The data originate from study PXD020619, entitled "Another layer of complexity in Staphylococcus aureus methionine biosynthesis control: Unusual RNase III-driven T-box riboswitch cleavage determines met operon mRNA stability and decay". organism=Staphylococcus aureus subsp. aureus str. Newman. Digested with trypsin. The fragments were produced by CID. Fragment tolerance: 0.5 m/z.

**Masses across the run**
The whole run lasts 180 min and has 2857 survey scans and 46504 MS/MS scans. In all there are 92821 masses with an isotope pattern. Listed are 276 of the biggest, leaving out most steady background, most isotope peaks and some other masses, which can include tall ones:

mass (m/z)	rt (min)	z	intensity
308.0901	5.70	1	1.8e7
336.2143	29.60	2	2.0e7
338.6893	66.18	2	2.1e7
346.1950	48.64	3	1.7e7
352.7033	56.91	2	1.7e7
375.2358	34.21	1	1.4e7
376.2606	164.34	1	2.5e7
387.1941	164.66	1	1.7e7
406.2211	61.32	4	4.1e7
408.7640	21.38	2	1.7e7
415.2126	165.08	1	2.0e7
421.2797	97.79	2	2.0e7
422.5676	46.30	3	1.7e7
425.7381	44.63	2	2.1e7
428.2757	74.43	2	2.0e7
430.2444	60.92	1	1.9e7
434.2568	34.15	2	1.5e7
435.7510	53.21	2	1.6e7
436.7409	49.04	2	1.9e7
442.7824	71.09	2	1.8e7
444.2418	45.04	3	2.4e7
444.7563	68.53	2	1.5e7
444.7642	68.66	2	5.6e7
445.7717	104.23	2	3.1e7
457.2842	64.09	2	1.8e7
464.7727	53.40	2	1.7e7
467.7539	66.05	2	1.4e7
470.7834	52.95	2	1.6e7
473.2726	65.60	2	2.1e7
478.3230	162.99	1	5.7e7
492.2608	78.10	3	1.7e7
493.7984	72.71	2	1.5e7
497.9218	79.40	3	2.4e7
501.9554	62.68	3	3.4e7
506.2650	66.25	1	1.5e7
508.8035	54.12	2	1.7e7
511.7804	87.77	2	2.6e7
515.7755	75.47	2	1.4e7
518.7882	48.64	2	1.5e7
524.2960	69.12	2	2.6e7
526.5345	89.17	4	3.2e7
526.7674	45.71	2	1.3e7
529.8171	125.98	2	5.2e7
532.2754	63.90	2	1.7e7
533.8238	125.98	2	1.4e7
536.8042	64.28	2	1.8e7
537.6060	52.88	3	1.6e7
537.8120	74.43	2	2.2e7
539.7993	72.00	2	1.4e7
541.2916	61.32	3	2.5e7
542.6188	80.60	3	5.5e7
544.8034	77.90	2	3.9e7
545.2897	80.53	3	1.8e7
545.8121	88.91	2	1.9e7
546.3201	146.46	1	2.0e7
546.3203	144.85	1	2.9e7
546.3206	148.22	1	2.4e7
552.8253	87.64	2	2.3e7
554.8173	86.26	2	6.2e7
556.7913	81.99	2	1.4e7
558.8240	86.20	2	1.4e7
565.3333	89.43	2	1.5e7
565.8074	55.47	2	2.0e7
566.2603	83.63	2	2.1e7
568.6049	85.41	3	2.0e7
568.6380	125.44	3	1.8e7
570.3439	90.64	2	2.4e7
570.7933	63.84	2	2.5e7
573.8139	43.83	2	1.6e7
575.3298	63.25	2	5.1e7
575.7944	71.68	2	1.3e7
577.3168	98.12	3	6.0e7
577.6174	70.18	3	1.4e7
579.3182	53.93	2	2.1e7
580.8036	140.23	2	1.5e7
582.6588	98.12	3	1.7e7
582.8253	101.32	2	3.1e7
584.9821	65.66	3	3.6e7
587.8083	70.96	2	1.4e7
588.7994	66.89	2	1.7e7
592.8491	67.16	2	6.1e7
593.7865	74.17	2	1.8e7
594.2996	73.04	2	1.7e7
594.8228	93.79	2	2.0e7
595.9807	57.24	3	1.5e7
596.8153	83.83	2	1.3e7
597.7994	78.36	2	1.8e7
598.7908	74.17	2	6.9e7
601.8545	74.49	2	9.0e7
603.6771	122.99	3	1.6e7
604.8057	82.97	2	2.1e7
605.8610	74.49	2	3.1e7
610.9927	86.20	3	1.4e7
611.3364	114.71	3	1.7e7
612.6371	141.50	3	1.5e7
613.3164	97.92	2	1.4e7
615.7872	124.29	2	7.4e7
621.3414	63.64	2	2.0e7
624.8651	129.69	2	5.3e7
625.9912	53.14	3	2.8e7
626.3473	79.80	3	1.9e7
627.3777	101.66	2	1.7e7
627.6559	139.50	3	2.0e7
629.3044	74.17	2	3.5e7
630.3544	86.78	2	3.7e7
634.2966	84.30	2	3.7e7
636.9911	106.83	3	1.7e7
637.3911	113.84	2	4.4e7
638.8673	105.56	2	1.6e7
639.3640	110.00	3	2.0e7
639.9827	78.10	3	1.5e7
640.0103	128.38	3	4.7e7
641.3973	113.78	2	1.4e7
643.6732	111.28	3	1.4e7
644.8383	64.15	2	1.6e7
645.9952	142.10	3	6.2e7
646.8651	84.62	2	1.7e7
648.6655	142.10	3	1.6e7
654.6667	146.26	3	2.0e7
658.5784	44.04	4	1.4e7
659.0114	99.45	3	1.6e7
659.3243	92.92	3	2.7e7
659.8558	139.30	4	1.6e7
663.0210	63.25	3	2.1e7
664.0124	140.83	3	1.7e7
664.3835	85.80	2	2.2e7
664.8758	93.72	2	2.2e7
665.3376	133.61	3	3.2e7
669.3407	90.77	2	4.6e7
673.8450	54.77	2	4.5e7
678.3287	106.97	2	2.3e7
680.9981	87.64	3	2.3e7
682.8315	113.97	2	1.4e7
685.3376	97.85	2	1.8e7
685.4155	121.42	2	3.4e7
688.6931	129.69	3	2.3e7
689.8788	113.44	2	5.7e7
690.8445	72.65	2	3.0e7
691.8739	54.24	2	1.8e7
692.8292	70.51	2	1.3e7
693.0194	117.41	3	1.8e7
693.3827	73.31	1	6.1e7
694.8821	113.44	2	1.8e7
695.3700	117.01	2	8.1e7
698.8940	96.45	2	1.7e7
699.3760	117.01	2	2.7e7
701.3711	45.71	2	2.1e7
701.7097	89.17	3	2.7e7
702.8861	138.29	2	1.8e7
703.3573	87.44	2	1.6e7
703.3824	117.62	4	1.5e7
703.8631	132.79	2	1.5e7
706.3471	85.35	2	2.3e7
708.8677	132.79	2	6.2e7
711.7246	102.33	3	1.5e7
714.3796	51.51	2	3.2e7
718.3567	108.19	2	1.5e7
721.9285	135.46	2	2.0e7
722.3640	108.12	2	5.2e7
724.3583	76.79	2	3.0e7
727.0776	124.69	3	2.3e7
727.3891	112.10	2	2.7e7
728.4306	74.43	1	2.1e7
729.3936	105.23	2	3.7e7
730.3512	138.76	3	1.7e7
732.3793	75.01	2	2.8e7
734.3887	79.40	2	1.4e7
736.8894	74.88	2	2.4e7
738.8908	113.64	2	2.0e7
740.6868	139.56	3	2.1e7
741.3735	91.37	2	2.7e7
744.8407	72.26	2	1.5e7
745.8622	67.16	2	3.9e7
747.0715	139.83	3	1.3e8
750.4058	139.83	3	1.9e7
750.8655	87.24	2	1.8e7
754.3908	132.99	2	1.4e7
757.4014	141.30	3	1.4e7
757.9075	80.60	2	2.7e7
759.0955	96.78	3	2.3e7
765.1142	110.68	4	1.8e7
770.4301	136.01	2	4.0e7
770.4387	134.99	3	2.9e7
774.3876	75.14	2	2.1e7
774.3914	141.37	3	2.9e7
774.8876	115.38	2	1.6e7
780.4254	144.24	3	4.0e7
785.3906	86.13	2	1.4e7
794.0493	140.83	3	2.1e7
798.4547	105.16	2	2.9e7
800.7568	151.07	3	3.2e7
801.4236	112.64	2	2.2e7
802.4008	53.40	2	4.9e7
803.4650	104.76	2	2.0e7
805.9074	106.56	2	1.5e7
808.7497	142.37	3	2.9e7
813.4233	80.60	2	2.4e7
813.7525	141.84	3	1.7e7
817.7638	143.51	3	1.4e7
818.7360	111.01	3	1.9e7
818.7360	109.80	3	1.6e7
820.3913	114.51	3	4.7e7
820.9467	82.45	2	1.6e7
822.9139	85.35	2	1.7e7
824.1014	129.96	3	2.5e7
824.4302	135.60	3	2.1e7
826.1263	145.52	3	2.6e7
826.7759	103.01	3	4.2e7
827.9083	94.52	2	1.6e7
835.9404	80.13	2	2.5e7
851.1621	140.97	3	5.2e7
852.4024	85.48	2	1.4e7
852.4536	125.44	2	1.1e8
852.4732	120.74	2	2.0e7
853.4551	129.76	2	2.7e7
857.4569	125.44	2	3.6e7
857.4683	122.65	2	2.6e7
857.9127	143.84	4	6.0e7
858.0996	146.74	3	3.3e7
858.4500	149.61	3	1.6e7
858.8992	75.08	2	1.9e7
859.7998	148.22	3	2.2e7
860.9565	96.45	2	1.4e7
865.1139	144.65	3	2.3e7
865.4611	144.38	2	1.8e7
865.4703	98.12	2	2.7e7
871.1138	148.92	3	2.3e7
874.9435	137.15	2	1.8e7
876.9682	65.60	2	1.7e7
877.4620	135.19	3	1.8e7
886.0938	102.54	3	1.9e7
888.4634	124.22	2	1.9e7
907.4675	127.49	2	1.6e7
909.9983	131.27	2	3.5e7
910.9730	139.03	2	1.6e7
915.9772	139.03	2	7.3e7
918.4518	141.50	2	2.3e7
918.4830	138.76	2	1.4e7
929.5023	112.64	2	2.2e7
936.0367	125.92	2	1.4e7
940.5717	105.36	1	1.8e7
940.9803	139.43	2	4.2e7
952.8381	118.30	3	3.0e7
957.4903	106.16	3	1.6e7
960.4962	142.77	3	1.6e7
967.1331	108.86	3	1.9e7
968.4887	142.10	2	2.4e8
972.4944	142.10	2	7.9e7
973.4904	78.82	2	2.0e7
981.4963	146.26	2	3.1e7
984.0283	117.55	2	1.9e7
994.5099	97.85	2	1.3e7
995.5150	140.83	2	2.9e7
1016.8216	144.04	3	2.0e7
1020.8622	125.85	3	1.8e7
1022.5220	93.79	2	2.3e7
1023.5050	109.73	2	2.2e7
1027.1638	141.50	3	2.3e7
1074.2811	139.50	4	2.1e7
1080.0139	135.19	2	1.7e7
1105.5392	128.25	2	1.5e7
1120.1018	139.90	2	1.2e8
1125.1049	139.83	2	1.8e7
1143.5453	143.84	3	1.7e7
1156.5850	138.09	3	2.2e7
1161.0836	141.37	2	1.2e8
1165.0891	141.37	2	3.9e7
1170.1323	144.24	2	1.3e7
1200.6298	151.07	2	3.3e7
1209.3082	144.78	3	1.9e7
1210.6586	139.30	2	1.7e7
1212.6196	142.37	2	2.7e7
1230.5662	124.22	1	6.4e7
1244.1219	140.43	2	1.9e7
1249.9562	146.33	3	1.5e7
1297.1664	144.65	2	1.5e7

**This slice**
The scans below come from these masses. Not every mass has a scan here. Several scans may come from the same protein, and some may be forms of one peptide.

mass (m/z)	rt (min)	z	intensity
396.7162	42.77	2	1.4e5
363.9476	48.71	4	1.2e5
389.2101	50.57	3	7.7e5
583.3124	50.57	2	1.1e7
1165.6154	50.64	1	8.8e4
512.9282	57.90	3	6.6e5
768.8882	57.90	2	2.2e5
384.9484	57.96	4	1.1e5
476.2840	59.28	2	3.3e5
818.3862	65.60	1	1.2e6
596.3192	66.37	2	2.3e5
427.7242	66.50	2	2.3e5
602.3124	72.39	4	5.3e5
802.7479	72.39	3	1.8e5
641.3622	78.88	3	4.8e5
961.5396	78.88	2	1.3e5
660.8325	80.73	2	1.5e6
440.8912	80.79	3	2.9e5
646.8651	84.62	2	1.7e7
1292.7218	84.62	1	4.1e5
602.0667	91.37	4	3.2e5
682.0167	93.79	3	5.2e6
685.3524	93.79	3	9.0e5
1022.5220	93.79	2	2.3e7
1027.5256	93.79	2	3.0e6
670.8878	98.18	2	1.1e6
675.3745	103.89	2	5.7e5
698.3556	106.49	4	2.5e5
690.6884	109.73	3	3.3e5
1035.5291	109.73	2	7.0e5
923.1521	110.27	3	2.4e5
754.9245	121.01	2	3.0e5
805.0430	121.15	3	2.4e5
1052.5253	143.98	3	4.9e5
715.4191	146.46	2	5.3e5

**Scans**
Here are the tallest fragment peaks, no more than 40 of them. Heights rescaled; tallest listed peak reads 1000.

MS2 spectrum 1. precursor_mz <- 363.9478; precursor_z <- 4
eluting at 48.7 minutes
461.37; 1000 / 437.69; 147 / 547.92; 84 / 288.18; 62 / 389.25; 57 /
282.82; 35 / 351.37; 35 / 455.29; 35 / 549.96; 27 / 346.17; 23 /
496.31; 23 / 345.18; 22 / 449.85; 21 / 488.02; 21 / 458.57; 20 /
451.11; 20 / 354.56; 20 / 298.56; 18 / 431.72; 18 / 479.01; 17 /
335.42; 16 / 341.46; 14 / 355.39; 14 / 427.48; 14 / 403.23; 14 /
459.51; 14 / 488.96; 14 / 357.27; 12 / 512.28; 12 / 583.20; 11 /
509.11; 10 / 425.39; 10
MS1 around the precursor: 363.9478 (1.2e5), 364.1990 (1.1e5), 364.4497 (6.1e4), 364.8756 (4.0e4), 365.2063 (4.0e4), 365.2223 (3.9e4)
Candidates: no peptide assigned

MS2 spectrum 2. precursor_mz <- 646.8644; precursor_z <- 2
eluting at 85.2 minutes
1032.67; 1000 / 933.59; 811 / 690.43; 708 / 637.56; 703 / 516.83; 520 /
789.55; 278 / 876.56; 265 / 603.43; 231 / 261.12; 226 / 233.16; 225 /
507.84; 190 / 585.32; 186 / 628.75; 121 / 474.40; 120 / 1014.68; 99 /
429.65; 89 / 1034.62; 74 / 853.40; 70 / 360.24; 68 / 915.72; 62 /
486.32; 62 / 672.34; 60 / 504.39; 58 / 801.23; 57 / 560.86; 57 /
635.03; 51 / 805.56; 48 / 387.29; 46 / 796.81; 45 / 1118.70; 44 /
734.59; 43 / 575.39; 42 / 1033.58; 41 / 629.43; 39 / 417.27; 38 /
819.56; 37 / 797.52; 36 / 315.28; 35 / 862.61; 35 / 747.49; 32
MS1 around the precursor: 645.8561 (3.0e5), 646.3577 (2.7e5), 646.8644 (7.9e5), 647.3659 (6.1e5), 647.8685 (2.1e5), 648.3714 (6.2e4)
Candidates:
#1 FIVGSVSESIVR 0.99
Identified fragments:
m/z 387.29: y(3) +IVR
m/z 474.40: y(4) +S
m/z 690.43: y(6) +SE
m/z 789.55: y(7) +V
m/z 876.56: y(8) +S
m/z 933.59: y(9) +G
m/z 1032.67: y(10) +V
m/z 516.83: y(10)²⁺
m/z 261.12: b(2) +FI
m/z 360.24: b(3) +V
m/z 417.27: b(4) +G
m/z 504.39: b(5) +S
m/z 819.56: b(8) +VSE
m/z 1118.70: b(11) +SIV
m/z 1014.68: y(10)-H2O
m/z 507.84: y(10)-H2O²⁺
m/z 486.32: b(5)-H2O
m/z 233.16: a(2)
m/z 575.39: a(6)
m/z 585.32: b(6)-H2O or y(5)-H2O
m/z 603.43: y(5) or b(6)
m/z 637.56: precursor-H2O²⁺
m/z 1033.58: y(10) M+1

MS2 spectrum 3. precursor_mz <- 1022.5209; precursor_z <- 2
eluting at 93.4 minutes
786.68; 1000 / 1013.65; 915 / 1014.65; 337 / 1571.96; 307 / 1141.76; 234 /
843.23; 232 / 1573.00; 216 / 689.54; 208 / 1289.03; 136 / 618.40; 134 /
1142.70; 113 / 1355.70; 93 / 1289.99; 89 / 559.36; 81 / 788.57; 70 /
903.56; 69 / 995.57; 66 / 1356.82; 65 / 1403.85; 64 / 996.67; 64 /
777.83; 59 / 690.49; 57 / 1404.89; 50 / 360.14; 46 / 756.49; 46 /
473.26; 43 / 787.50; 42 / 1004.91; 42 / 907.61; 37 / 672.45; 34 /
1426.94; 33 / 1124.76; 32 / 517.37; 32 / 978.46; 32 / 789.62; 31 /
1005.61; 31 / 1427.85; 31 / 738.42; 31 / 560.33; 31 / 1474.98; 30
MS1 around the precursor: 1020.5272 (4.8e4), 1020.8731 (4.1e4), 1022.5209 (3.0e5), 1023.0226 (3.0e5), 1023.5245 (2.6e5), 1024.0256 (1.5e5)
Candidates:
#1 TEELPADFQPQVATTQLR 0.99
Identified fragments:
m/z 517.37: y(4)
m/z 618.40: y(5) +T
m/z 689.54: y(6) +A
m/z 788.57: y(7) +V
m/z 1141.76: y(10) +QPQ
m/z 1403.85: y(12) +DF
m/z 1474.98: y(13) +A
m/z 1571.96: y(14) +P
m/z 786.68: y(14)²⁺
m/z 843.23: y(15)²⁺ +L
m/z 907.61: y(16)²⁺ +E
m/z 360.14: b(3) +TEE
m/z 473.26: b(4) +L
m/z 756.49: b(7) +PAD
m/z 903.56: b(8) +F
m/z 1355.70: b(12)
m/z 1426.94: b(13) +A
m/z 672.45: y(6)-NH3
m/z 995.57: y(9)-H2O
m/z 1124.76: y(10)-NH3
m/z 738.42: b(7)-H2O
m/z 690.49: y(6) M+1
m/z 789.62: y(7) M+1
m/z 1142.70: y(10) M+1
m/z 1356.82: b(12) M+1
m/z 1404.89: y(12) M+1
m/z 1427.85: b(13) M+1
m/z 1573.00: y(14) M+1

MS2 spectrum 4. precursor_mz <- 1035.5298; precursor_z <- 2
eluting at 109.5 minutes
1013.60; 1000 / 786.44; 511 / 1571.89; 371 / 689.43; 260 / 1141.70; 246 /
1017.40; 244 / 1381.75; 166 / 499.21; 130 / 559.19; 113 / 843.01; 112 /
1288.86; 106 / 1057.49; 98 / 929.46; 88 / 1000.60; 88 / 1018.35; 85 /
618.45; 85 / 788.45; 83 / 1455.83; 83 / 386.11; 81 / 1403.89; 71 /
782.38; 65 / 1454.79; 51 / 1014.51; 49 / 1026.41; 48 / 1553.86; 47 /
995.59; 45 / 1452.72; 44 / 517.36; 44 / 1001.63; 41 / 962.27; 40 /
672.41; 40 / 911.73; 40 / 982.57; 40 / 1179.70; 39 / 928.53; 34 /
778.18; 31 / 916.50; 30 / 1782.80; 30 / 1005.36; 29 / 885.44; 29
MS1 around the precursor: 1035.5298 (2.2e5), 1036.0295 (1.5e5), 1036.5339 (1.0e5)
Compared with scan 3, this peptide measures about 26.02 Da heavier. Shared peaks include that scan's y(5), y(6), y(7), y(10), y(12), y(14), y(14)²⁺ and y(15)²⁺. Moved by the same mass: that scan's b(3) to 386.11, b(4) to 499.21, b(7) to 782.38, b(8) to 929.46, b(12) to 1381.75.
Candidates:
#1 [Delta:H(2)C(2)]-TEELPADFQPQVATTQLR 0.85
Identified fragments:
m/z 517.36: y(4)
m/z 618.45: y(5) +T
m/z 689.43: y(6) +A
m/z 788.45: y(7) +V
m/z 916.50: y(8) +Q
m/z 1013.60: y(9) +P
m/z 1141.70: y(10) +Q
m/z 1288.86: y(11) +F
m/z 1403.89: y(12) +D
m/z 1571.89: y(14) +PA
m/z 786.44: y(14)²⁺
m/z 843.01: y(15)²⁺ +L
m/z 386.11: b(3) +[Delta:H(2)C(2)]-TEE
m/z 499.21: b(4) +L
m/z 782.38: b(7) +PAD
m/z 929.46: b(8) +F
m/z 1057.49: b(9) +Q
m/z 1381.75: b(12) +PQV
m/z 1452.72: b(13) +A
m/z 1782.80: b(16) +TTQ
m/z 672.41: y(6)-NH3
m/z 995.59: y(9)-H2O
m/z 1014.51: y(9) M+1

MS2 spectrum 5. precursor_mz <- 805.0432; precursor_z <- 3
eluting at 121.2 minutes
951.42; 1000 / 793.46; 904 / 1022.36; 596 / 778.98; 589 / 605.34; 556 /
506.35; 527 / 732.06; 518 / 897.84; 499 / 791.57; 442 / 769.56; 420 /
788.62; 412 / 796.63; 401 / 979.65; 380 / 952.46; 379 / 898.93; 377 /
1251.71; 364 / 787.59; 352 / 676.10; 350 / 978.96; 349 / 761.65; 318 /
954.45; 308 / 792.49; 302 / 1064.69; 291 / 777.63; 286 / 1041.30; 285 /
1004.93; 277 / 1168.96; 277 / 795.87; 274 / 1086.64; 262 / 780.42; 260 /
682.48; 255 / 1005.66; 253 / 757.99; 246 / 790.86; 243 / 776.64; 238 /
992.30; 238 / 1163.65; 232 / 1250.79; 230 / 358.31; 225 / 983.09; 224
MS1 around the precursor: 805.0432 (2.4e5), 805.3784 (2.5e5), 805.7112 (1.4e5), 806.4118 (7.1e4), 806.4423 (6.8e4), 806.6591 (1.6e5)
Candidates:
#1 AAVEGDEAKEYWLC[Carbamidomethyl]WVTTER 0.90
Identified fragments:
m/z 506.35: y(4)
m/z 605.34: y(5) +V
m/z 791.57: y(6) +W
m/z 951.42: y(7) +C[Carbamidomethyl]
m/z 1064.69: y(8) +L
m/z 1250.79: y(9) +W
m/z 1022.36: y(16)²⁺
m/z 1086.64: y(17)²⁺ +E
m/z 757.99: y(18)³⁺ +V
m/z 1163.65: b(11)
m/z 732.06: b(13)²⁺ +WL
m/z 954.45: b(16)²⁺ +C[Carbamidomethyl]WV
m/z 1004.93: b(17)²⁺ +T
m/z 952.46: y(7) M+1

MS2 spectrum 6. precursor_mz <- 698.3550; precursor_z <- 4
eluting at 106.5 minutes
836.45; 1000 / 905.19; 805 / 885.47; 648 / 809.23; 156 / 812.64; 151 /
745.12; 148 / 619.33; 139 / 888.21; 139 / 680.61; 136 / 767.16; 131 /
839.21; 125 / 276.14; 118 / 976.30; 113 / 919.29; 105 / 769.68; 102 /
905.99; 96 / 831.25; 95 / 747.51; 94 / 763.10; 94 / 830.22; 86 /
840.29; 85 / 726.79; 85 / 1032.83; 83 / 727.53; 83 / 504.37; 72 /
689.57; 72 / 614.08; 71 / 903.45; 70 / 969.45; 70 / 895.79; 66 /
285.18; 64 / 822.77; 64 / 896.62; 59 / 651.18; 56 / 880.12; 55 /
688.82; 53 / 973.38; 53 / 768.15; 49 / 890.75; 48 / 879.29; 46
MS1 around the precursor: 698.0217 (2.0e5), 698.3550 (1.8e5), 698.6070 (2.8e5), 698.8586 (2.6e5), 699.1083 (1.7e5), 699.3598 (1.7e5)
Candidates:
#1 HFAEELLNGYKEVATNAGVKDVETR 0.99
Identified fragments:
m/z 276.14: y(2) +TR
m/z 504.37: y(4) +VE
m/z 619.33: y(5) +D
m/z 747.51: y(6) +K
m/z 903.45: y(8) +GV
m/z 680.61: y(13)²⁺
m/z 745.12: y(14)²⁺ +E
m/z 809.23: y(15)²⁺ +K
m/z 890.75: y(16)²⁺ +Y
m/z 919.29: y(17)²⁺ +G
m/z 976.30: y(18)²⁺ +N
m/z 651.18: y(18)³⁺
m/z 1032.83: y(19)²⁺ +L
m/z 688.82: y(19)³⁺
m/z 726.79: y(20)³⁺ +L
m/z 769.68: y(21)³⁺ +E
m/z 836.45: y(23)³⁺ +AE
m/z 885.47: y(24)³⁺ +F
m/z 285.18: b(2) +HF
m/z 727.53: b(6)
m/z 973.38: b(18)²⁺
m/z 839.21: b(23)³⁺

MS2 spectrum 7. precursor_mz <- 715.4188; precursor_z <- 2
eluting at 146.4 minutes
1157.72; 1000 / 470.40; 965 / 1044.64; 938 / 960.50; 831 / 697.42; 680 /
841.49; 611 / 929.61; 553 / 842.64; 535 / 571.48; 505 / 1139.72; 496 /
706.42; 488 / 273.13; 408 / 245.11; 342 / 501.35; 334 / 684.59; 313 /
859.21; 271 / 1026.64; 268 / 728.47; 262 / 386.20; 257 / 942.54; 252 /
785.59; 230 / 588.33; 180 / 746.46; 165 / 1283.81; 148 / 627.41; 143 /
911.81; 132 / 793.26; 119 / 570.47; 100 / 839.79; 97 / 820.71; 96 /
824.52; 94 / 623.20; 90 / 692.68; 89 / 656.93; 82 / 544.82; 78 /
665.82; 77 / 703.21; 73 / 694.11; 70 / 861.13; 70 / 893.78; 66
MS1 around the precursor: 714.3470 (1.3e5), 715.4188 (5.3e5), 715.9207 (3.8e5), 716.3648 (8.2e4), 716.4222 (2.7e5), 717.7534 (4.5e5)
Candidates:
#1 [Delta:H(2)C(2)]-VFLDSGTLTPLLK 0.70
Identified fragments:
m/z 470.40: y(4)
m/z 571.48: y(5) +T
m/z 684.59: y(6) +L
m/z 785.59: y(7) +T
m/z 929.61: y(9) +SG
m/z 1044.64: y(10) +D
m/z 1157.72: y(11) +L
m/z 273.13: b(2) +[Delta:H(2)C(2)]-VF
m/z 386.20: b(3) +L
m/z 501.35: b(4) +D
m/z 588.33: b(5) +S
m/z 746.46: b(7) +GT
m/z 960.50: b(9) +LT
m/z 1283.81: b(12) +PLL
m/z 824.52: y(8)-H2O
m/z 1026.64: y(10)-H2O
m/z 627.41: b(6)-H2O
m/z 728.47: b(7)-H2O
m/z 841.49: b(8)-H2O
m/z 942.54: b(9)-H2O
m/z 245.11: a(2)
m/z 570.47: b(5)-H2O or y(11)-H2O²⁺
m/z 706.42: precursor-H2O²⁺

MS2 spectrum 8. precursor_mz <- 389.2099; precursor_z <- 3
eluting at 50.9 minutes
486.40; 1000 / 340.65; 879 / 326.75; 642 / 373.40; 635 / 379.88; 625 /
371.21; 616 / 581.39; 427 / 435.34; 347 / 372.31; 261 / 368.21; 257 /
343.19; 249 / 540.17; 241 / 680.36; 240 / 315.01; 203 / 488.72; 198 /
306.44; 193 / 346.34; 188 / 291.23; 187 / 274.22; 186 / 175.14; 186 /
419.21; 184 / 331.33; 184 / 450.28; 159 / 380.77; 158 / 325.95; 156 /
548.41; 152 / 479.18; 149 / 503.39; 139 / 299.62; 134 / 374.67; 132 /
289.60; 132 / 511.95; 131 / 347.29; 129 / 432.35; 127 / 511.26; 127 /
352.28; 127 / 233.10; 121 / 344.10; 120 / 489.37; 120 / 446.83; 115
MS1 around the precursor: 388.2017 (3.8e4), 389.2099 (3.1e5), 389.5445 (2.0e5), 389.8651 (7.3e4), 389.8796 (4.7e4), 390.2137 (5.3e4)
Candidates:
#1 HAPC[Carbamidomethyl]DVLVVR 0.99
Identified fragments:
m/z 175.14: y(1) +R
m/z 274.22: y(2) +V
m/z 373.40: y(3) +V
m/z 486.40: y(4) +L
m/z 581.39: b(5)
m/z 291.23: b(5)²⁺
m/z 680.36: b(6) +V
m/z 340.65: b(6)²⁺
m/z 446.83: b(8)²⁺ +LV

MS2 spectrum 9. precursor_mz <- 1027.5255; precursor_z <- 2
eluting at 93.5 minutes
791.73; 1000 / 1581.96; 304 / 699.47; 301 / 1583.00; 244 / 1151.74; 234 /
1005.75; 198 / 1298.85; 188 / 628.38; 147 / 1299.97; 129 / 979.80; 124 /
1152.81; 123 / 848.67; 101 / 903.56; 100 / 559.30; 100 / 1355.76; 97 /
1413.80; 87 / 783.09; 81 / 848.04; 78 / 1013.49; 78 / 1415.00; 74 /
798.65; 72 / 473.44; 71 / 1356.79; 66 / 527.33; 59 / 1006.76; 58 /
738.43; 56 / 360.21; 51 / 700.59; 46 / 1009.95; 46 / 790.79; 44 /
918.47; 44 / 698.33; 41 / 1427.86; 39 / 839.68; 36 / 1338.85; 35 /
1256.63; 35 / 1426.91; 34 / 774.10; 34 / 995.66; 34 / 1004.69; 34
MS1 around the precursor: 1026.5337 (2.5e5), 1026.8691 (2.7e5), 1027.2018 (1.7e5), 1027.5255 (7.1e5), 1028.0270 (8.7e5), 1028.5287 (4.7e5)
Compared with scan 3, the neutral mass is about 10.01 Da heavier. The peaks in common include scan 3's b(3), b(4), b(8), b(12) and b(13). Shifted by that mass: that scan's y(4) to 527.33, y(5) to 628.38, y(6) to 699.47, y(7) to 798.65, y(10) to 1151.74.
Candidates:
#1 TEELPADFQPQVATTQLR[Label:13C(6)15N(4)] 0.99
Identified fragments:
m/z 527.33: y(4)
m/z 628.38: y(5) +T
m/z 699.47: y(6) +A
m/z 798.65: y(7) +V
m/z 1151.74: y(10) +QPQ
m/z 1298.85: y(11) +F
m/z 1413.80: y(12) +D
m/z 1581.96: y(14) +PA
m/z 791.73: y(14)²⁺
m/z 848.04: y(15)²⁺ +L
m/z 360.21: b(3) +TEE
m/z 473.44: b(4) +L
m/z 903.56: b(8)
m/z 1256.63: b(11) +QPQ
m/z 1355.76: b(12) +V
m/z 1426.91: b(13) +A
m/z 1005.75: y(9)-H2O
m/z 738.43: b(7)-H2O
m/z 1013.49: b(9)-H2O
m/z 1338.85: b(12)-NH3
m/z 700.59: y(6) M+1
m/z 1006.76: y(9)-H2O M+1
m/z 1152.81: y(10) M+1
m/z 1299.97: y(11) M+1
m/z 1356.79: b(12) M+1
m/z 1415.00: y(12) M+1
m/z 1583.00: y(14) M+1

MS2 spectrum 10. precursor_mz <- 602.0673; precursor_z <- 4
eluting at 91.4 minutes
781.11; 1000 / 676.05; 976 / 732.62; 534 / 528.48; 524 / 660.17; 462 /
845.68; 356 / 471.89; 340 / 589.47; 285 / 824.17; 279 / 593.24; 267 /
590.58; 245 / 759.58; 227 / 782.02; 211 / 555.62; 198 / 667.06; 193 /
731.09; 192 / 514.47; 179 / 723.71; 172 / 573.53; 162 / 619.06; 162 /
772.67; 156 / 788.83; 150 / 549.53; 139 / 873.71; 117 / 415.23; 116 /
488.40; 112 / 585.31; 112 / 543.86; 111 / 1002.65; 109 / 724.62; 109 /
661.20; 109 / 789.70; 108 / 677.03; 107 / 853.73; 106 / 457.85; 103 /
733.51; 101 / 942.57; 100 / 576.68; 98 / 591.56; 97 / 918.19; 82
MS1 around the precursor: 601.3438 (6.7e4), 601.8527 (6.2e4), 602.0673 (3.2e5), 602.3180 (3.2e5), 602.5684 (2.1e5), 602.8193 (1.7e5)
Candidates:
#1 SKHFAEELLNGYKEVATNAGVK 0.99
Identified fragments:
m/z 488.40: y(5)
m/z 589.47: y(6) +T
m/z 660.17: y(7) +A
m/z 759.58: y(8) +V
m/z 619.06: y(12)²⁺
m/z 676.05: y(13)²⁺ +N
m/z 732.62: y(14)²⁺ +L
m/z 853.73: y(16)²⁺ +EL
m/z 918.19: y(17)²⁺ +E
m/z 731.09: y(20)³⁺ +HFA
m/z 942.57: b(8)
m/z 471.89: b(8)²⁺
m/z 528.48: b(9)²⁺ +L
m/z 824.17: b(14)²⁺
m/z 873.71: b(15)²⁺ +V
m/z 661.20: y(7) M+1

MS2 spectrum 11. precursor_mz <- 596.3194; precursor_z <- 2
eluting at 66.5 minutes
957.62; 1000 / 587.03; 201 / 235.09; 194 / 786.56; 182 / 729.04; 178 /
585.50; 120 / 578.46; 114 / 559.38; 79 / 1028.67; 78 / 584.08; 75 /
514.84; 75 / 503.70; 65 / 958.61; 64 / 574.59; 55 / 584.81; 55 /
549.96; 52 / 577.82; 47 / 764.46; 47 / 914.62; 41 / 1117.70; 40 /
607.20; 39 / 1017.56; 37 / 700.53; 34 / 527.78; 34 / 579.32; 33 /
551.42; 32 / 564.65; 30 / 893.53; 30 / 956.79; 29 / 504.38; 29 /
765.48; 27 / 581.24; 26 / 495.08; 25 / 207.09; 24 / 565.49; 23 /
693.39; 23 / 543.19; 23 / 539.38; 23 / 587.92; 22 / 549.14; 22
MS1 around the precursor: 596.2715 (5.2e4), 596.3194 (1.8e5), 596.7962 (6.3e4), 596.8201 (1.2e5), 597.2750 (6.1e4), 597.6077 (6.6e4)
Candidates:
#1 [Delta:H(2)C(2)]-HAPC[Carbamidomethyl]DVLVVR 0.85
Identified fragments:
m/z 585.50: y(5)
m/z 700.53: y(6) +D
m/z 957.62: y(8) +PC[Carbamidomethyl]
m/z 1028.67: y(9) +A
m/z 514.84: y(9)²⁺
m/z 235.09: b(2) +[Delta:H(2)C(2)]-HA
m/z 607.20: b(5) +PC[Carbamidomethyl]D
m/z 1017.56: b(9)
m/z 958.61: y(8) M+1

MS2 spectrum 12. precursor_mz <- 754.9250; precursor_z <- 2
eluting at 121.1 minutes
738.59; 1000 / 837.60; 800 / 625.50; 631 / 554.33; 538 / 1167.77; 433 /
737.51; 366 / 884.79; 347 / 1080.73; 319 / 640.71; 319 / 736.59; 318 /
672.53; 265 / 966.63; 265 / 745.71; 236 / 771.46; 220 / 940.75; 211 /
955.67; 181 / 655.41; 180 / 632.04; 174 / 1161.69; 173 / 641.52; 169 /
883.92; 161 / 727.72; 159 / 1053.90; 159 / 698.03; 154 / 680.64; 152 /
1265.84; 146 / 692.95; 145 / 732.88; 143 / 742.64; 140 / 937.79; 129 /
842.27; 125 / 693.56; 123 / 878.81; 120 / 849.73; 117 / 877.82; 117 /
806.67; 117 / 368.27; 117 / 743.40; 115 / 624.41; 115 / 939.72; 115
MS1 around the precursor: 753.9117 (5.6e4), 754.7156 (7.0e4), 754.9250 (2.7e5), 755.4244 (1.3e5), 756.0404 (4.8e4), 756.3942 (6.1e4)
Candidates:
#1 IDISNEVIASVVGGK[Label:13C(6)15N(2)] 0.99
Identified fragments:
m/z 368.27: y(4)
m/z 554.33: y(6) +SV
m/z 625.50: y(7) +A
m/z 738.59: y(8) +I
m/z 837.60: y(9) +V
m/z 966.63: y(10) +E
m/z 1080.73: y(11) +N
m/z 1167.77: y(12) +S
m/z 672.53: b(6)
m/z 771.46: b(7) +V
m/z 955.67: b(9) +IA
m/z 655.41: b(6)-NH3

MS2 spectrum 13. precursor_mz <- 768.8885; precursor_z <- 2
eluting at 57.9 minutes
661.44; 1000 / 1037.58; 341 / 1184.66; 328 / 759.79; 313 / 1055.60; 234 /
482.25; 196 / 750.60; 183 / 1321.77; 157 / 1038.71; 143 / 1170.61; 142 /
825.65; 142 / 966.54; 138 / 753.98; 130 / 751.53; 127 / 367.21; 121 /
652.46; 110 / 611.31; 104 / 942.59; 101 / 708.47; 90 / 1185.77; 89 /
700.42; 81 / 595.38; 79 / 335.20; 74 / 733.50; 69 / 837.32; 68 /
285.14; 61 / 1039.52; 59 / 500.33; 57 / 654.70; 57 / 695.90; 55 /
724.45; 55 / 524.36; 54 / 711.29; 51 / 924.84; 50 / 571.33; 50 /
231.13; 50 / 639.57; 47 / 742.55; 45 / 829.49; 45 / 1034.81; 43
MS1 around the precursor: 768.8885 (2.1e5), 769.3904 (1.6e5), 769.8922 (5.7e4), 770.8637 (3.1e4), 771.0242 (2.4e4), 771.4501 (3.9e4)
Candidates:
#1 SKHFAEELLN[Deamidated]GYK 0.99
Identified fragments:
m/z 367.21: y(3) +GYK
m/z 482.25: y(4) +N[Deamidated]
m/z 595.38: y(5) +L
m/z 708.47: y(6) +L
m/z 966.54: y(8) +EE
m/z 1037.58: y(9) +A
m/z 1184.66: y(10) +F
m/z 1321.77: y(11) +H
m/z 661.44: y(11)²⁺
m/z 500.33: b(4)
m/z 571.33: b(5) +A
m/z 700.42: b(6) +E
m/z 829.49: b(7) +E
m/z 942.59: b(8) +L
m/z 1055.60: b(9) +L
m/z 1170.61: b(10) +N[Deamidated]
m/z 695.90: b(12)²⁺ +GY
m/z 652.46: y(11)-H2O²⁺
m/z 335.20: b(3)-H2O
m/z 759.79: precursor-H2O²⁺
m/z 1038.71: y(9) M+1
m/z 1185.77: y(10) M+1

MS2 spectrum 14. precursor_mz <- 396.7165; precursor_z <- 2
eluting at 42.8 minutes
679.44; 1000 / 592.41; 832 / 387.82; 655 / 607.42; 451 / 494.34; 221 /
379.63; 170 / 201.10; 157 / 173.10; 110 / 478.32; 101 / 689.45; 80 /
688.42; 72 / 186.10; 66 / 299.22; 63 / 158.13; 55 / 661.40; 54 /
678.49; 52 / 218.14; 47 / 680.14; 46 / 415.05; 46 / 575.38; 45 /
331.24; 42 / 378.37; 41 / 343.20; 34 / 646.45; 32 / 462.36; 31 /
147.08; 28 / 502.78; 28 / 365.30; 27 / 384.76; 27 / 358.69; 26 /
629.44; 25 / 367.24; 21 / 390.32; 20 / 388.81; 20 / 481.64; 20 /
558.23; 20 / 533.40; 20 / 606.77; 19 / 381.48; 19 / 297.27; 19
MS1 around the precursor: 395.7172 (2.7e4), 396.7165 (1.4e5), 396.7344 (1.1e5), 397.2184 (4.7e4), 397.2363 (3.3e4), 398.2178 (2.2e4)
Candidates:
#1 NAIEFAK 0.99
Identified fragments:
m/z 147.08: y(1) +K
m/z 218.14: y(2) +A
m/z 365.30: y(3) +F
m/z 494.34: y(4) +E
m/z 607.42: y(5) +I
m/z 678.49: y(6) +A
m/z 186.10: b(2) +NA
m/z 299.22: b(3) +I
m/z 575.38: b(5) +EF
m/z 646.45: b(6) +A
m/z 201.10: y(2)-NH3
m/z 661.40: y(6)-NH3
m/z 629.44: b(6)-NH3
m/z 158.13: a(2)
m/z 387.82: precursor-H2O²⁺

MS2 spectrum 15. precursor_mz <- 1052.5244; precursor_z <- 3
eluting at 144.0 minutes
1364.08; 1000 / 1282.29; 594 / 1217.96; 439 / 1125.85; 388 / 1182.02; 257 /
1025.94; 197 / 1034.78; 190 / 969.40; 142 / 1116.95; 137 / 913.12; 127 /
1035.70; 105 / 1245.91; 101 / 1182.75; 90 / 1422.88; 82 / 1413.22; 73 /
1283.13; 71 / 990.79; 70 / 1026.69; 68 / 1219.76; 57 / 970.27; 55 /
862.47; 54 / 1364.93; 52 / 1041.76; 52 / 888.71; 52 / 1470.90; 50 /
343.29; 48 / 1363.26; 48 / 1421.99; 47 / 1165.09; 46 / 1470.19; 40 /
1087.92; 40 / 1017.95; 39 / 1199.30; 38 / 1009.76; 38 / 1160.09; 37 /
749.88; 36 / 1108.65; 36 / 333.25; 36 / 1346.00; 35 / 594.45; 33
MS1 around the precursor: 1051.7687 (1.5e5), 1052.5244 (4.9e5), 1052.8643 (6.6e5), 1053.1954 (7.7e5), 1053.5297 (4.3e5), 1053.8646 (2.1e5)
Candidates:
#1 TDDVYEAIQALITEQVIKDNFEEGTSVK 0.90
Identified fragments:
m/z 333.25: y(3) +SVK
m/z 969.40: y(17)²⁺
m/z 1025.94: y(18)²⁺ +L
m/z 1182.02: y(21)²⁺ +IQA
m/z 1363.26: y(24)²⁺ +YEA
m/z 1413.22: y(25)²⁺ +V
m/z 594.45: b(5)
m/z 1219.76: b(11)
m/z 1108.65: y(10)-NH3

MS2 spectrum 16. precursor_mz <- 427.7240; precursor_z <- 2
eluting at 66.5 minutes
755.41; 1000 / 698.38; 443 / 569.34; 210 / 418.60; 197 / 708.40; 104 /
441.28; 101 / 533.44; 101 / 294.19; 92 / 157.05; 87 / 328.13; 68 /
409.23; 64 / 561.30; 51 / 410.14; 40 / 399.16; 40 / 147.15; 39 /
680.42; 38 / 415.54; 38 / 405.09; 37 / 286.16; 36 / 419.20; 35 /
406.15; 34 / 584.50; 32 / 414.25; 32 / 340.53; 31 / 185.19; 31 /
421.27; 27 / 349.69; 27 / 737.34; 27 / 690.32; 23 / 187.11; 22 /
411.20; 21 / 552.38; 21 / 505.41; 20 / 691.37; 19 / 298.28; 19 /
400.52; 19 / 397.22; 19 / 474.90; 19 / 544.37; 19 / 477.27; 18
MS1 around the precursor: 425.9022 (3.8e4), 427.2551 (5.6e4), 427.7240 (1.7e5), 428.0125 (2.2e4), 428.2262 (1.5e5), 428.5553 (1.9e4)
Candidates:
#1 VGEQFFK 0.99
Identified fragments:
m/z 147.15: y(1) +K
m/z 294.19: y(2) +F
m/z 441.28: y(3) +F
m/z 569.34: y(4) +Q
m/z 698.38: y(5) +E
m/z 349.69: y(5)²⁺
m/z 755.41: y(6) +G
m/z 157.05: b(2) +VG
m/z 286.16: b(3) +E
m/z 414.25: b(4) +Q
m/z 561.30: b(5) +F
m/z 708.40: b(6) +F
m/z 552.38: y(4)-NH3
m/z 737.34: y(6)-H2O
m/z 397.22: b(4)-NH3
m/z 690.32: b(6)-H2O
m/z 418.60: precursor-H2O²⁺

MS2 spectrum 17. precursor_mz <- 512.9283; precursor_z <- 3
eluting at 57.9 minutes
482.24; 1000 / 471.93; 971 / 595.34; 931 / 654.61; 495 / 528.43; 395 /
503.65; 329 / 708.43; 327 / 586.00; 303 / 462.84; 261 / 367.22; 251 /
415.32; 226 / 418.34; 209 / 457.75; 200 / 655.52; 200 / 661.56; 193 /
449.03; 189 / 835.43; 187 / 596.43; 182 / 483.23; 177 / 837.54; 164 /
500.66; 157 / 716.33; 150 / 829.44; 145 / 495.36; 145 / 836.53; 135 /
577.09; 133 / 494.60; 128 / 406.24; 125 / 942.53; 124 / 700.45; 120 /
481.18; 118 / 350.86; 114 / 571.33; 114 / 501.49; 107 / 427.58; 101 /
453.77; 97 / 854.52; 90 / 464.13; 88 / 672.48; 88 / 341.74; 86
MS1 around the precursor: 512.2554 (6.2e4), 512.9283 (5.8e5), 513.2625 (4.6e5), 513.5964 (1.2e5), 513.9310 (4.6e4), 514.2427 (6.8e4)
Same neutral mass as scan 13, in a different charge state and at about the same time. Recurring here: scan 13's b(6), b(7), b(8), y(3), y(4), y(5), y(6) and y(11)²⁺.
Candidates:
#1 SKHFAEELLN[Deamidated]GYK 0.98
Identified fragments:
m/z 367.22: y(3) +GYK
m/z 482.24: y(4) +N[Deamidated]
m/z 595.34: y(5) +L
m/z 708.43: y(6) +L
m/z 837.54: y(7) +E
m/z 661.56: y(11)²⁺
m/z 571.33: b(5)
m/z 700.45: b(6) +E
m/z 350.86: b(6)²⁺
m/z 829.44: b(7) +E
m/z 415.32: b(7)²⁺
m/z 942.53: b(8) +L
m/z 471.93: b(8)²⁺
m/z 528.43: b(9)²⁺ +L
m/z 586.00: b(10)²⁺ +N[Deamidated]
m/z 341.74: b(6)-H2O²⁺
m/z 406.24: b(7)-H2O²⁺
m/z 462.84: b(8)-H2O²⁺
m/z 596.43: y(5) M+1

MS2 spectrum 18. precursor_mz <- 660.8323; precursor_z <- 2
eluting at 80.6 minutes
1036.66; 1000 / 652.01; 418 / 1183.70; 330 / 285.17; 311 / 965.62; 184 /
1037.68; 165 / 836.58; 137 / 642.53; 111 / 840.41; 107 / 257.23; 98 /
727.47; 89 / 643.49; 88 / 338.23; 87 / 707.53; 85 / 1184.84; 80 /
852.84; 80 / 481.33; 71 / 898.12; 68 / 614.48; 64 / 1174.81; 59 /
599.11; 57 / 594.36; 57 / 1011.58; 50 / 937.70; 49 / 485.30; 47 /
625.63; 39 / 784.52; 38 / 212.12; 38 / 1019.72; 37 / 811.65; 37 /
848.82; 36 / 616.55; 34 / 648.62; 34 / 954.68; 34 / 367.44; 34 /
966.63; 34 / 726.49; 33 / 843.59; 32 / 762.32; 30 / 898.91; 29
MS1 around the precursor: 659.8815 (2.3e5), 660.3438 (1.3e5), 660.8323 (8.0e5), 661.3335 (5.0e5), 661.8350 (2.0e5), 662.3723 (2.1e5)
Candidates:
#1 HFAEELLNGYK 0.99
Identified fragments:
m/z 367.44: y(3) +GYK
m/z 481.33: y(4) +N
m/z 594.36: y(5) +L
m/z 707.53: y(6) +L
m/z 836.58: y(7) +E
m/z 965.62: y(8) +E
m/z 1036.66: y(9) +A
m/z 1183.70: y(10) +F
m/z 285.17: b(2) +HF
m/z 485.30: b(4) +AE
m/z 614.48: b(5) +E
m/z 727.47: b(6) +L
m/z 840.41: b(7) +L
m/z 954.68: b(8) +N
m/z 1011.58: b(9) +G
m/z 1174.81: b(10) +Y
m/z 1019.72: y(9)-NH3
m/z 338.23: b(3)-H2O
m/z 257.23: a(2)
m/z 652.01: precursor-H2O²⁺
m/z 966.63: y(8) M+1
m/z 1037.68: y(9) M+1
m/z 1184.84: y(10) M+1

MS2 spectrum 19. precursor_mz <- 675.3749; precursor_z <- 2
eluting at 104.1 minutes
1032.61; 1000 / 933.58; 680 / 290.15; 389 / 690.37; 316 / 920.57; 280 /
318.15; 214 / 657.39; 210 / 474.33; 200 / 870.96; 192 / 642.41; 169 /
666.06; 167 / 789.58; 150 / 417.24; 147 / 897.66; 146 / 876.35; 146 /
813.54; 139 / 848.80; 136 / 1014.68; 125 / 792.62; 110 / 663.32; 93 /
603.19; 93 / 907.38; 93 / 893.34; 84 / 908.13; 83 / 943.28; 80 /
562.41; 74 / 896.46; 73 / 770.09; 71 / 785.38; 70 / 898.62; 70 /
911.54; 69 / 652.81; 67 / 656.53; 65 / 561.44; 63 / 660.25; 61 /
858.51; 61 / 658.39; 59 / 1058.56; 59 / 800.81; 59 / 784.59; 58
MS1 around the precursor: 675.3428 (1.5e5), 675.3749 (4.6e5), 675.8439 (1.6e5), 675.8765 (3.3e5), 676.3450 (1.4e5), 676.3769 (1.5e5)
Compared with scan 2, the neutral mass is about 57.02 Da heavier. Shared peaks include scan 2's y(6), y(7), y(9) and y(10). Moved by the same mass: scan 2's b(2) to 318.15, b(3) to 417.24, b(5) to 561.44.
Candidates:
#1 [Carbamidomethyl]-FIVGSVSESIVR 0.70
Identified fragments:
m/z 603.19: y(5)
m/z 690.37: y(6) +S
m/z 789.58: y(7) +V
m/z 933.58: y(9) +GS
m/z 1032.61: y(10) +V
m/z 318.15: b(2) +[Carbamidomethyl]-FI
m/z 417.24: b(3) +V
m/z 561.44: b(5) +GS
m/z 660.25: b(6) +V
m/z 642.41: b(6)-H2O
m/z 1058.56: b(10)-H2O
m/z 290.15: a(2)
m/z 474.33: y(4) or b(4)
m/z 876.35: b(8) or y(8)

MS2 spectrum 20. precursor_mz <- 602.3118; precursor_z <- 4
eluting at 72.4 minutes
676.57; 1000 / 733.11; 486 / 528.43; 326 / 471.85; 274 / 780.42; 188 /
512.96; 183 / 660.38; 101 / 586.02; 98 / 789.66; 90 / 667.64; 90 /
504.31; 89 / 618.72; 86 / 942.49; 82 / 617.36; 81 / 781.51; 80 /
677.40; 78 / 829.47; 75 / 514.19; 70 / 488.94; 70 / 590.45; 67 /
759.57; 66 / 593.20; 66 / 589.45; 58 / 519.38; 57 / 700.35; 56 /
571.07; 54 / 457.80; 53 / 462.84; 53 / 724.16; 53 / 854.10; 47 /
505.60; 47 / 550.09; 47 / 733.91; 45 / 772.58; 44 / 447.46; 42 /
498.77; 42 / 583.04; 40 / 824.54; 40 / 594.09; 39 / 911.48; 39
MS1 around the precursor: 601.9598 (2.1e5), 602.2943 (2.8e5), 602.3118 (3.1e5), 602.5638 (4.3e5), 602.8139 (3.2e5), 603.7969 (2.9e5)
Compared with scan 10, the neutral mass is about 0.98 Da heavier. The peaks in common include that scan's b(9)²⁺, b(14)²⁺, y(6), y(7), y(8), y(12)²⁺, y(14)²⁺ and y(16)²⁺.
Candidates:
#1 SKHFAEELLN[Deamidated]GYKEVATNAGVK 0.85
Identified fragments:
m/z 589.45: y(6)
m/z 660.38: y(7) +A
m/z 759.57: y(8) +V
m/z 590.45: y(11)²⁺ +YKE
m/z 618.72: y(12)²⁺ +G
m/z 676.57: y(13)²⁺ +N[Deamidated]
m/z 733.11: y(14)²⁺ +L
m/z 789.66: y(15)²⁺ +L
m/z 854.10: y(16)²⁺ +E
m/z 700.35: b(6)
m/z 829.47: b(7) +E
m/z 942.49: b(8) +L
m/z 471.85: b(8)²⁺
m/z 528.43: b(9)²⁺ +L
m/z 586.02: b(10)²⁺ +N[Deamidated]
m/z 824.54: b(14)²⁺
m/z 780.42: y(15)-H2O²⁺

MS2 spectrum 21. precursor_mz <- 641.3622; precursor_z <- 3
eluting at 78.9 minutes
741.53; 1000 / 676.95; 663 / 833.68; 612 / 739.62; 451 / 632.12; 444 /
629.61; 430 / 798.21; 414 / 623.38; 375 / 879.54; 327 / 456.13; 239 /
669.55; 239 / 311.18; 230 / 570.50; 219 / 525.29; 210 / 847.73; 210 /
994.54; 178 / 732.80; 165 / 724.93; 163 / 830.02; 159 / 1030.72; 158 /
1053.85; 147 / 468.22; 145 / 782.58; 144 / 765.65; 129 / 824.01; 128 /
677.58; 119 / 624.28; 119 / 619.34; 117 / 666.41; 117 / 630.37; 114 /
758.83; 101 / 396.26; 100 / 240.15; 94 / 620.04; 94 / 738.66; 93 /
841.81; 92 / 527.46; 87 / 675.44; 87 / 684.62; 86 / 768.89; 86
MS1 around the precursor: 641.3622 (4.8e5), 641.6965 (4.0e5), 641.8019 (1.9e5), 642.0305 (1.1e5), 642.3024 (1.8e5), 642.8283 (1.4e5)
Candidates:
#1 QQALENVNDKLNVPLVK 0.99
Identified fragments:
m/z 669.55: y(6)
m/z 456.13: y(8)²⁺ +KL
m/z 620.04: y(11)²⁺ +VND
m/z 676.95: y(12)²⁺ +N
m/z 741.53: y(13)²⁺ +E
m/z 798.21: y(14)²⁺ +L
m/z 833.68: y(15)²⁺ +A
m/z 684.62: b(12)²⁺
m/z 240.15: b(2)-NH3
m/z 311.18: b(3)-NH3
m/z 666.41: b(6)-H2O
m/z 994.54: b(9)-H2O
m/z 675.44: b(12)-H2O²⁺
m/z 724.93: b(13)-H2O²⁺
m/z 830.02: b(15)-H2O²⁺
m/z 570.50: y(10)²⁺ or b(5)
m/z 765.65: y(7)-NH3 or b(7)-H2O
m/z 782.58: y(7) or b(14)²⁺
m/z 879.54: b(16)-H2O²⁺ or b(8)-H2O

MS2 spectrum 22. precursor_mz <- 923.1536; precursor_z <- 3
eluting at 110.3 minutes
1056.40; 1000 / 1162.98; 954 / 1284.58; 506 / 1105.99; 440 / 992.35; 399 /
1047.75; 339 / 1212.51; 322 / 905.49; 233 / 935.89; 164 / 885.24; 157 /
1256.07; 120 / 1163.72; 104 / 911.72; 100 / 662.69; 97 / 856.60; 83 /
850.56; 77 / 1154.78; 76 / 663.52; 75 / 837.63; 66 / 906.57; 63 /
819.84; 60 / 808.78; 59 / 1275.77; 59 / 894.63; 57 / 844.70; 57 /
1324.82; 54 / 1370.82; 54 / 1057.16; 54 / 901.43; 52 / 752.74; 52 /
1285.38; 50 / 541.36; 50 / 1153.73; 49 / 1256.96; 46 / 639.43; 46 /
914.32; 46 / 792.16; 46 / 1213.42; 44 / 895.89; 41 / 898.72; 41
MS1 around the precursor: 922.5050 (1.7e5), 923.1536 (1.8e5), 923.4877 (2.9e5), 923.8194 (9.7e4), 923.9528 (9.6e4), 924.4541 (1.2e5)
Candidates:
#1 SLGSVNVQLTMEALGGGGHLTNAATQLK 0.90
Identified fragments:
m/z 1324.82: y(14)
m/z 662.69: y(14)²⁺
m/z 885.24: y(18)²⁺
m/z 935.89: y(19)²⁺ +T
m/z 992.35: y(20)²⁺ +L
m/z 1056.40: y(21)²⁺ +Q
m/z 1105.99: y(22)²⁺ +V
m/z 1162.98: y(23)²⁺ +N
m/z 1212.51: y(24)²⁺ +V
m/z 1256.07: y(25)²⁺ +S
m/z 837.63: y(25)³⁺
m/z 1284.58: y(26)²⁺ +G
m/z 856.60: y(26)³⁺
m/z 639.43: b(7)-H2O

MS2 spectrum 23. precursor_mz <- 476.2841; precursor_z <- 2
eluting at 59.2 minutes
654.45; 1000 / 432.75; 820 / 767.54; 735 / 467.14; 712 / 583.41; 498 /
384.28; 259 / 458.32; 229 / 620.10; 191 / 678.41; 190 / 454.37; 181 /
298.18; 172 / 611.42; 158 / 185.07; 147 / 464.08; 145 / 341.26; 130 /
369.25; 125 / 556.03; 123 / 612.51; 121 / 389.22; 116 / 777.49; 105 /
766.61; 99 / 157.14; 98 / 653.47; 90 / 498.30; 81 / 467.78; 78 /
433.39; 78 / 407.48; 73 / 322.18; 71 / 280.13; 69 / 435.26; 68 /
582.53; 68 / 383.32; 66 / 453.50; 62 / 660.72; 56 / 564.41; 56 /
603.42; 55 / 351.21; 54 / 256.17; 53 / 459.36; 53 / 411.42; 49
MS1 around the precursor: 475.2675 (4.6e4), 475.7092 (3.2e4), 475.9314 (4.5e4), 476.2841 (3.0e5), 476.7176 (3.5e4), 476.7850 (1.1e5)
Candidates:
#1 SPLAEISVK[Label:13C(6)15N(2)] 0.99
Identified fragments:
m/z 341.26: y(3) +SVK[Label:13C(6)15N(2)]
m/z 454.37: y(4) +I
m/z 583.41: y(5) +E
m/z 654.45: y(6) +A
m/z 767.54: y(7) +L
m/z 384.28: y(7)²⁺
m/z 432.75: y(8)²⁺ +P
m/z 185.07: b(2) +SP
m/z 298.18: b(3) +L
m/z 369.25: b(4) +A
m/z 498.30: b(5) +E
m/z 611.42: b(6) +I
m/z 280.13: b(3)-H2O
m/z 351.21: b(4)-H2O
m/z 157.14: a(2)
m/z 467.14: precursor-H2O²⁺

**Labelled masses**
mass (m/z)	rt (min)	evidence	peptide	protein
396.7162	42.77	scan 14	NAIEFAK	Uncharacterized protein (A0A0H3KCU1)
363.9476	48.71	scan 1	unknown	-
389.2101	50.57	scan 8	HAPC[Carbamidomethyl]DVLVVR	SAV1710
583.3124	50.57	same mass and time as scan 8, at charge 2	HAPC[Carbamidomethyl]DVLVVR	SAV1710
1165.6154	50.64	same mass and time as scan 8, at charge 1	HAPC[Carbamidomethyl]DVLVVR	SAV1710
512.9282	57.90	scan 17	SKHFAEELLN[Deamidated]GYK	SAV1710
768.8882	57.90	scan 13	SKHFAEELLN[Deamidated]GYK	SAV1710
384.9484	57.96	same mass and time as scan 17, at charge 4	SKHFAEELLN[Deamidated]GYK	SAV1710
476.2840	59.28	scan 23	SPLAEISVK[Label:13C(6)15N(2)]	sarZ
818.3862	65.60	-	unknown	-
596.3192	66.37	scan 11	[Delta:H(2)C(2)]-HAPC[Carbamidomethyl]DVLVVR	SAV1710
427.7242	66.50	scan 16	VGEQFFK	Uncharacterized protein (A0A0H3KCU1)
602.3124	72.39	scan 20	SKHFAEELLN[Deamidated]GYKEVATNAGVK	SAV1710
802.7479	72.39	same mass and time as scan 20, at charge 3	SKHFAEELLN[Deamidated]GYKEVATNAGVK	SAV1710
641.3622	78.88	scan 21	QQALENVNDKLNVPLVK	ansA
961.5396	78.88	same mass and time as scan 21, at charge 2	QQALENVNDKLNVPLVK	ansA
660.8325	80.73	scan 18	HFAEELLNGYK	SAV1710
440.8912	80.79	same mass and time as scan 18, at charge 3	HFAEELLNGYK	SAV1710
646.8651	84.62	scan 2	FIVGSVSESIVR	SAV1710
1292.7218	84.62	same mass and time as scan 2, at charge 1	FIVGSVSESIVR	SAV1710
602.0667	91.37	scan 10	SKHFAEELLNGYKEVATNAGVK	SAV1710
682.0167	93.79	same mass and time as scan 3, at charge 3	TEELPADFQPQVATTQLR	SAV1710
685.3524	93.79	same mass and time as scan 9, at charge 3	TEELPADFQPQVATTQLR[Label:13C(6)15N(4)]	SAV1710
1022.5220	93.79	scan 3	TEELPADFQPQVATTQLR	SAV1710
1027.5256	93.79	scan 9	TEELPADFQPQVATTQLR[Label:13C(6)15N(4)]	SAV1710
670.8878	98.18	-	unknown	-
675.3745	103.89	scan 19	[Carbamidomethyl]-FIVGSVSESIVR (uncertain)	SAV1710, if the peptide is right
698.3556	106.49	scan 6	HFAEELLNGYKEVATNAGVKDVETR	SAV1710
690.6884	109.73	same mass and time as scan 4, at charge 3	[Delta:H(2)C(2)]-TEELPADFQPQVATTQLR	SAV1710
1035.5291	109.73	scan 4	[Delta:H(2)C(2)]-TEELPADFQPQVATTQLR	SAV1710
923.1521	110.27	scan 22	SLGSVNVQLTMEALGGGGHLTNAATQLK	Cyclic-di-AMP phosphodiesterase (A0A0H3K601)
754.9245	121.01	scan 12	IDISNEVIASVVGGK[Label:13C(6)15N(2)]	Uncharacterized protein (A0A0H3KCE0)
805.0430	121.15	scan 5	AAVEGDEAKEYWLC[Carbamidomethyl]WVTTER	Uncharacterized protein (A0A0H3K7A0)
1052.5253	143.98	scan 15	TDDVYEAIQALITEQVIKDNFEEGTSVK	Transcriptional regulator, GntR family protein (A0A0H3K8E7)
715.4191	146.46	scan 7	[Delta:H(2)C(2)]-VFLDSGTLTPLLK (uncertain)	sarZ, if the peptide is right

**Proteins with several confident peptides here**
- Scans 2, 3, 4, 6, 8, 9, 10, 11, 13, 17, 18 and 20: 7 peptides of Putative universal stress protein SAV1710 (SAV1710, Q99TF3). These scans cover residues 60-86 and 122-161 of its 166 residues. Scan 19 may belong here too.
- Scans 14 and 16: 2 peptides of Uncharacterized protein (NWMN_1398, A0A0H3KCU1). These scans cover residues 57-63 and 72-78 of its 309 residues.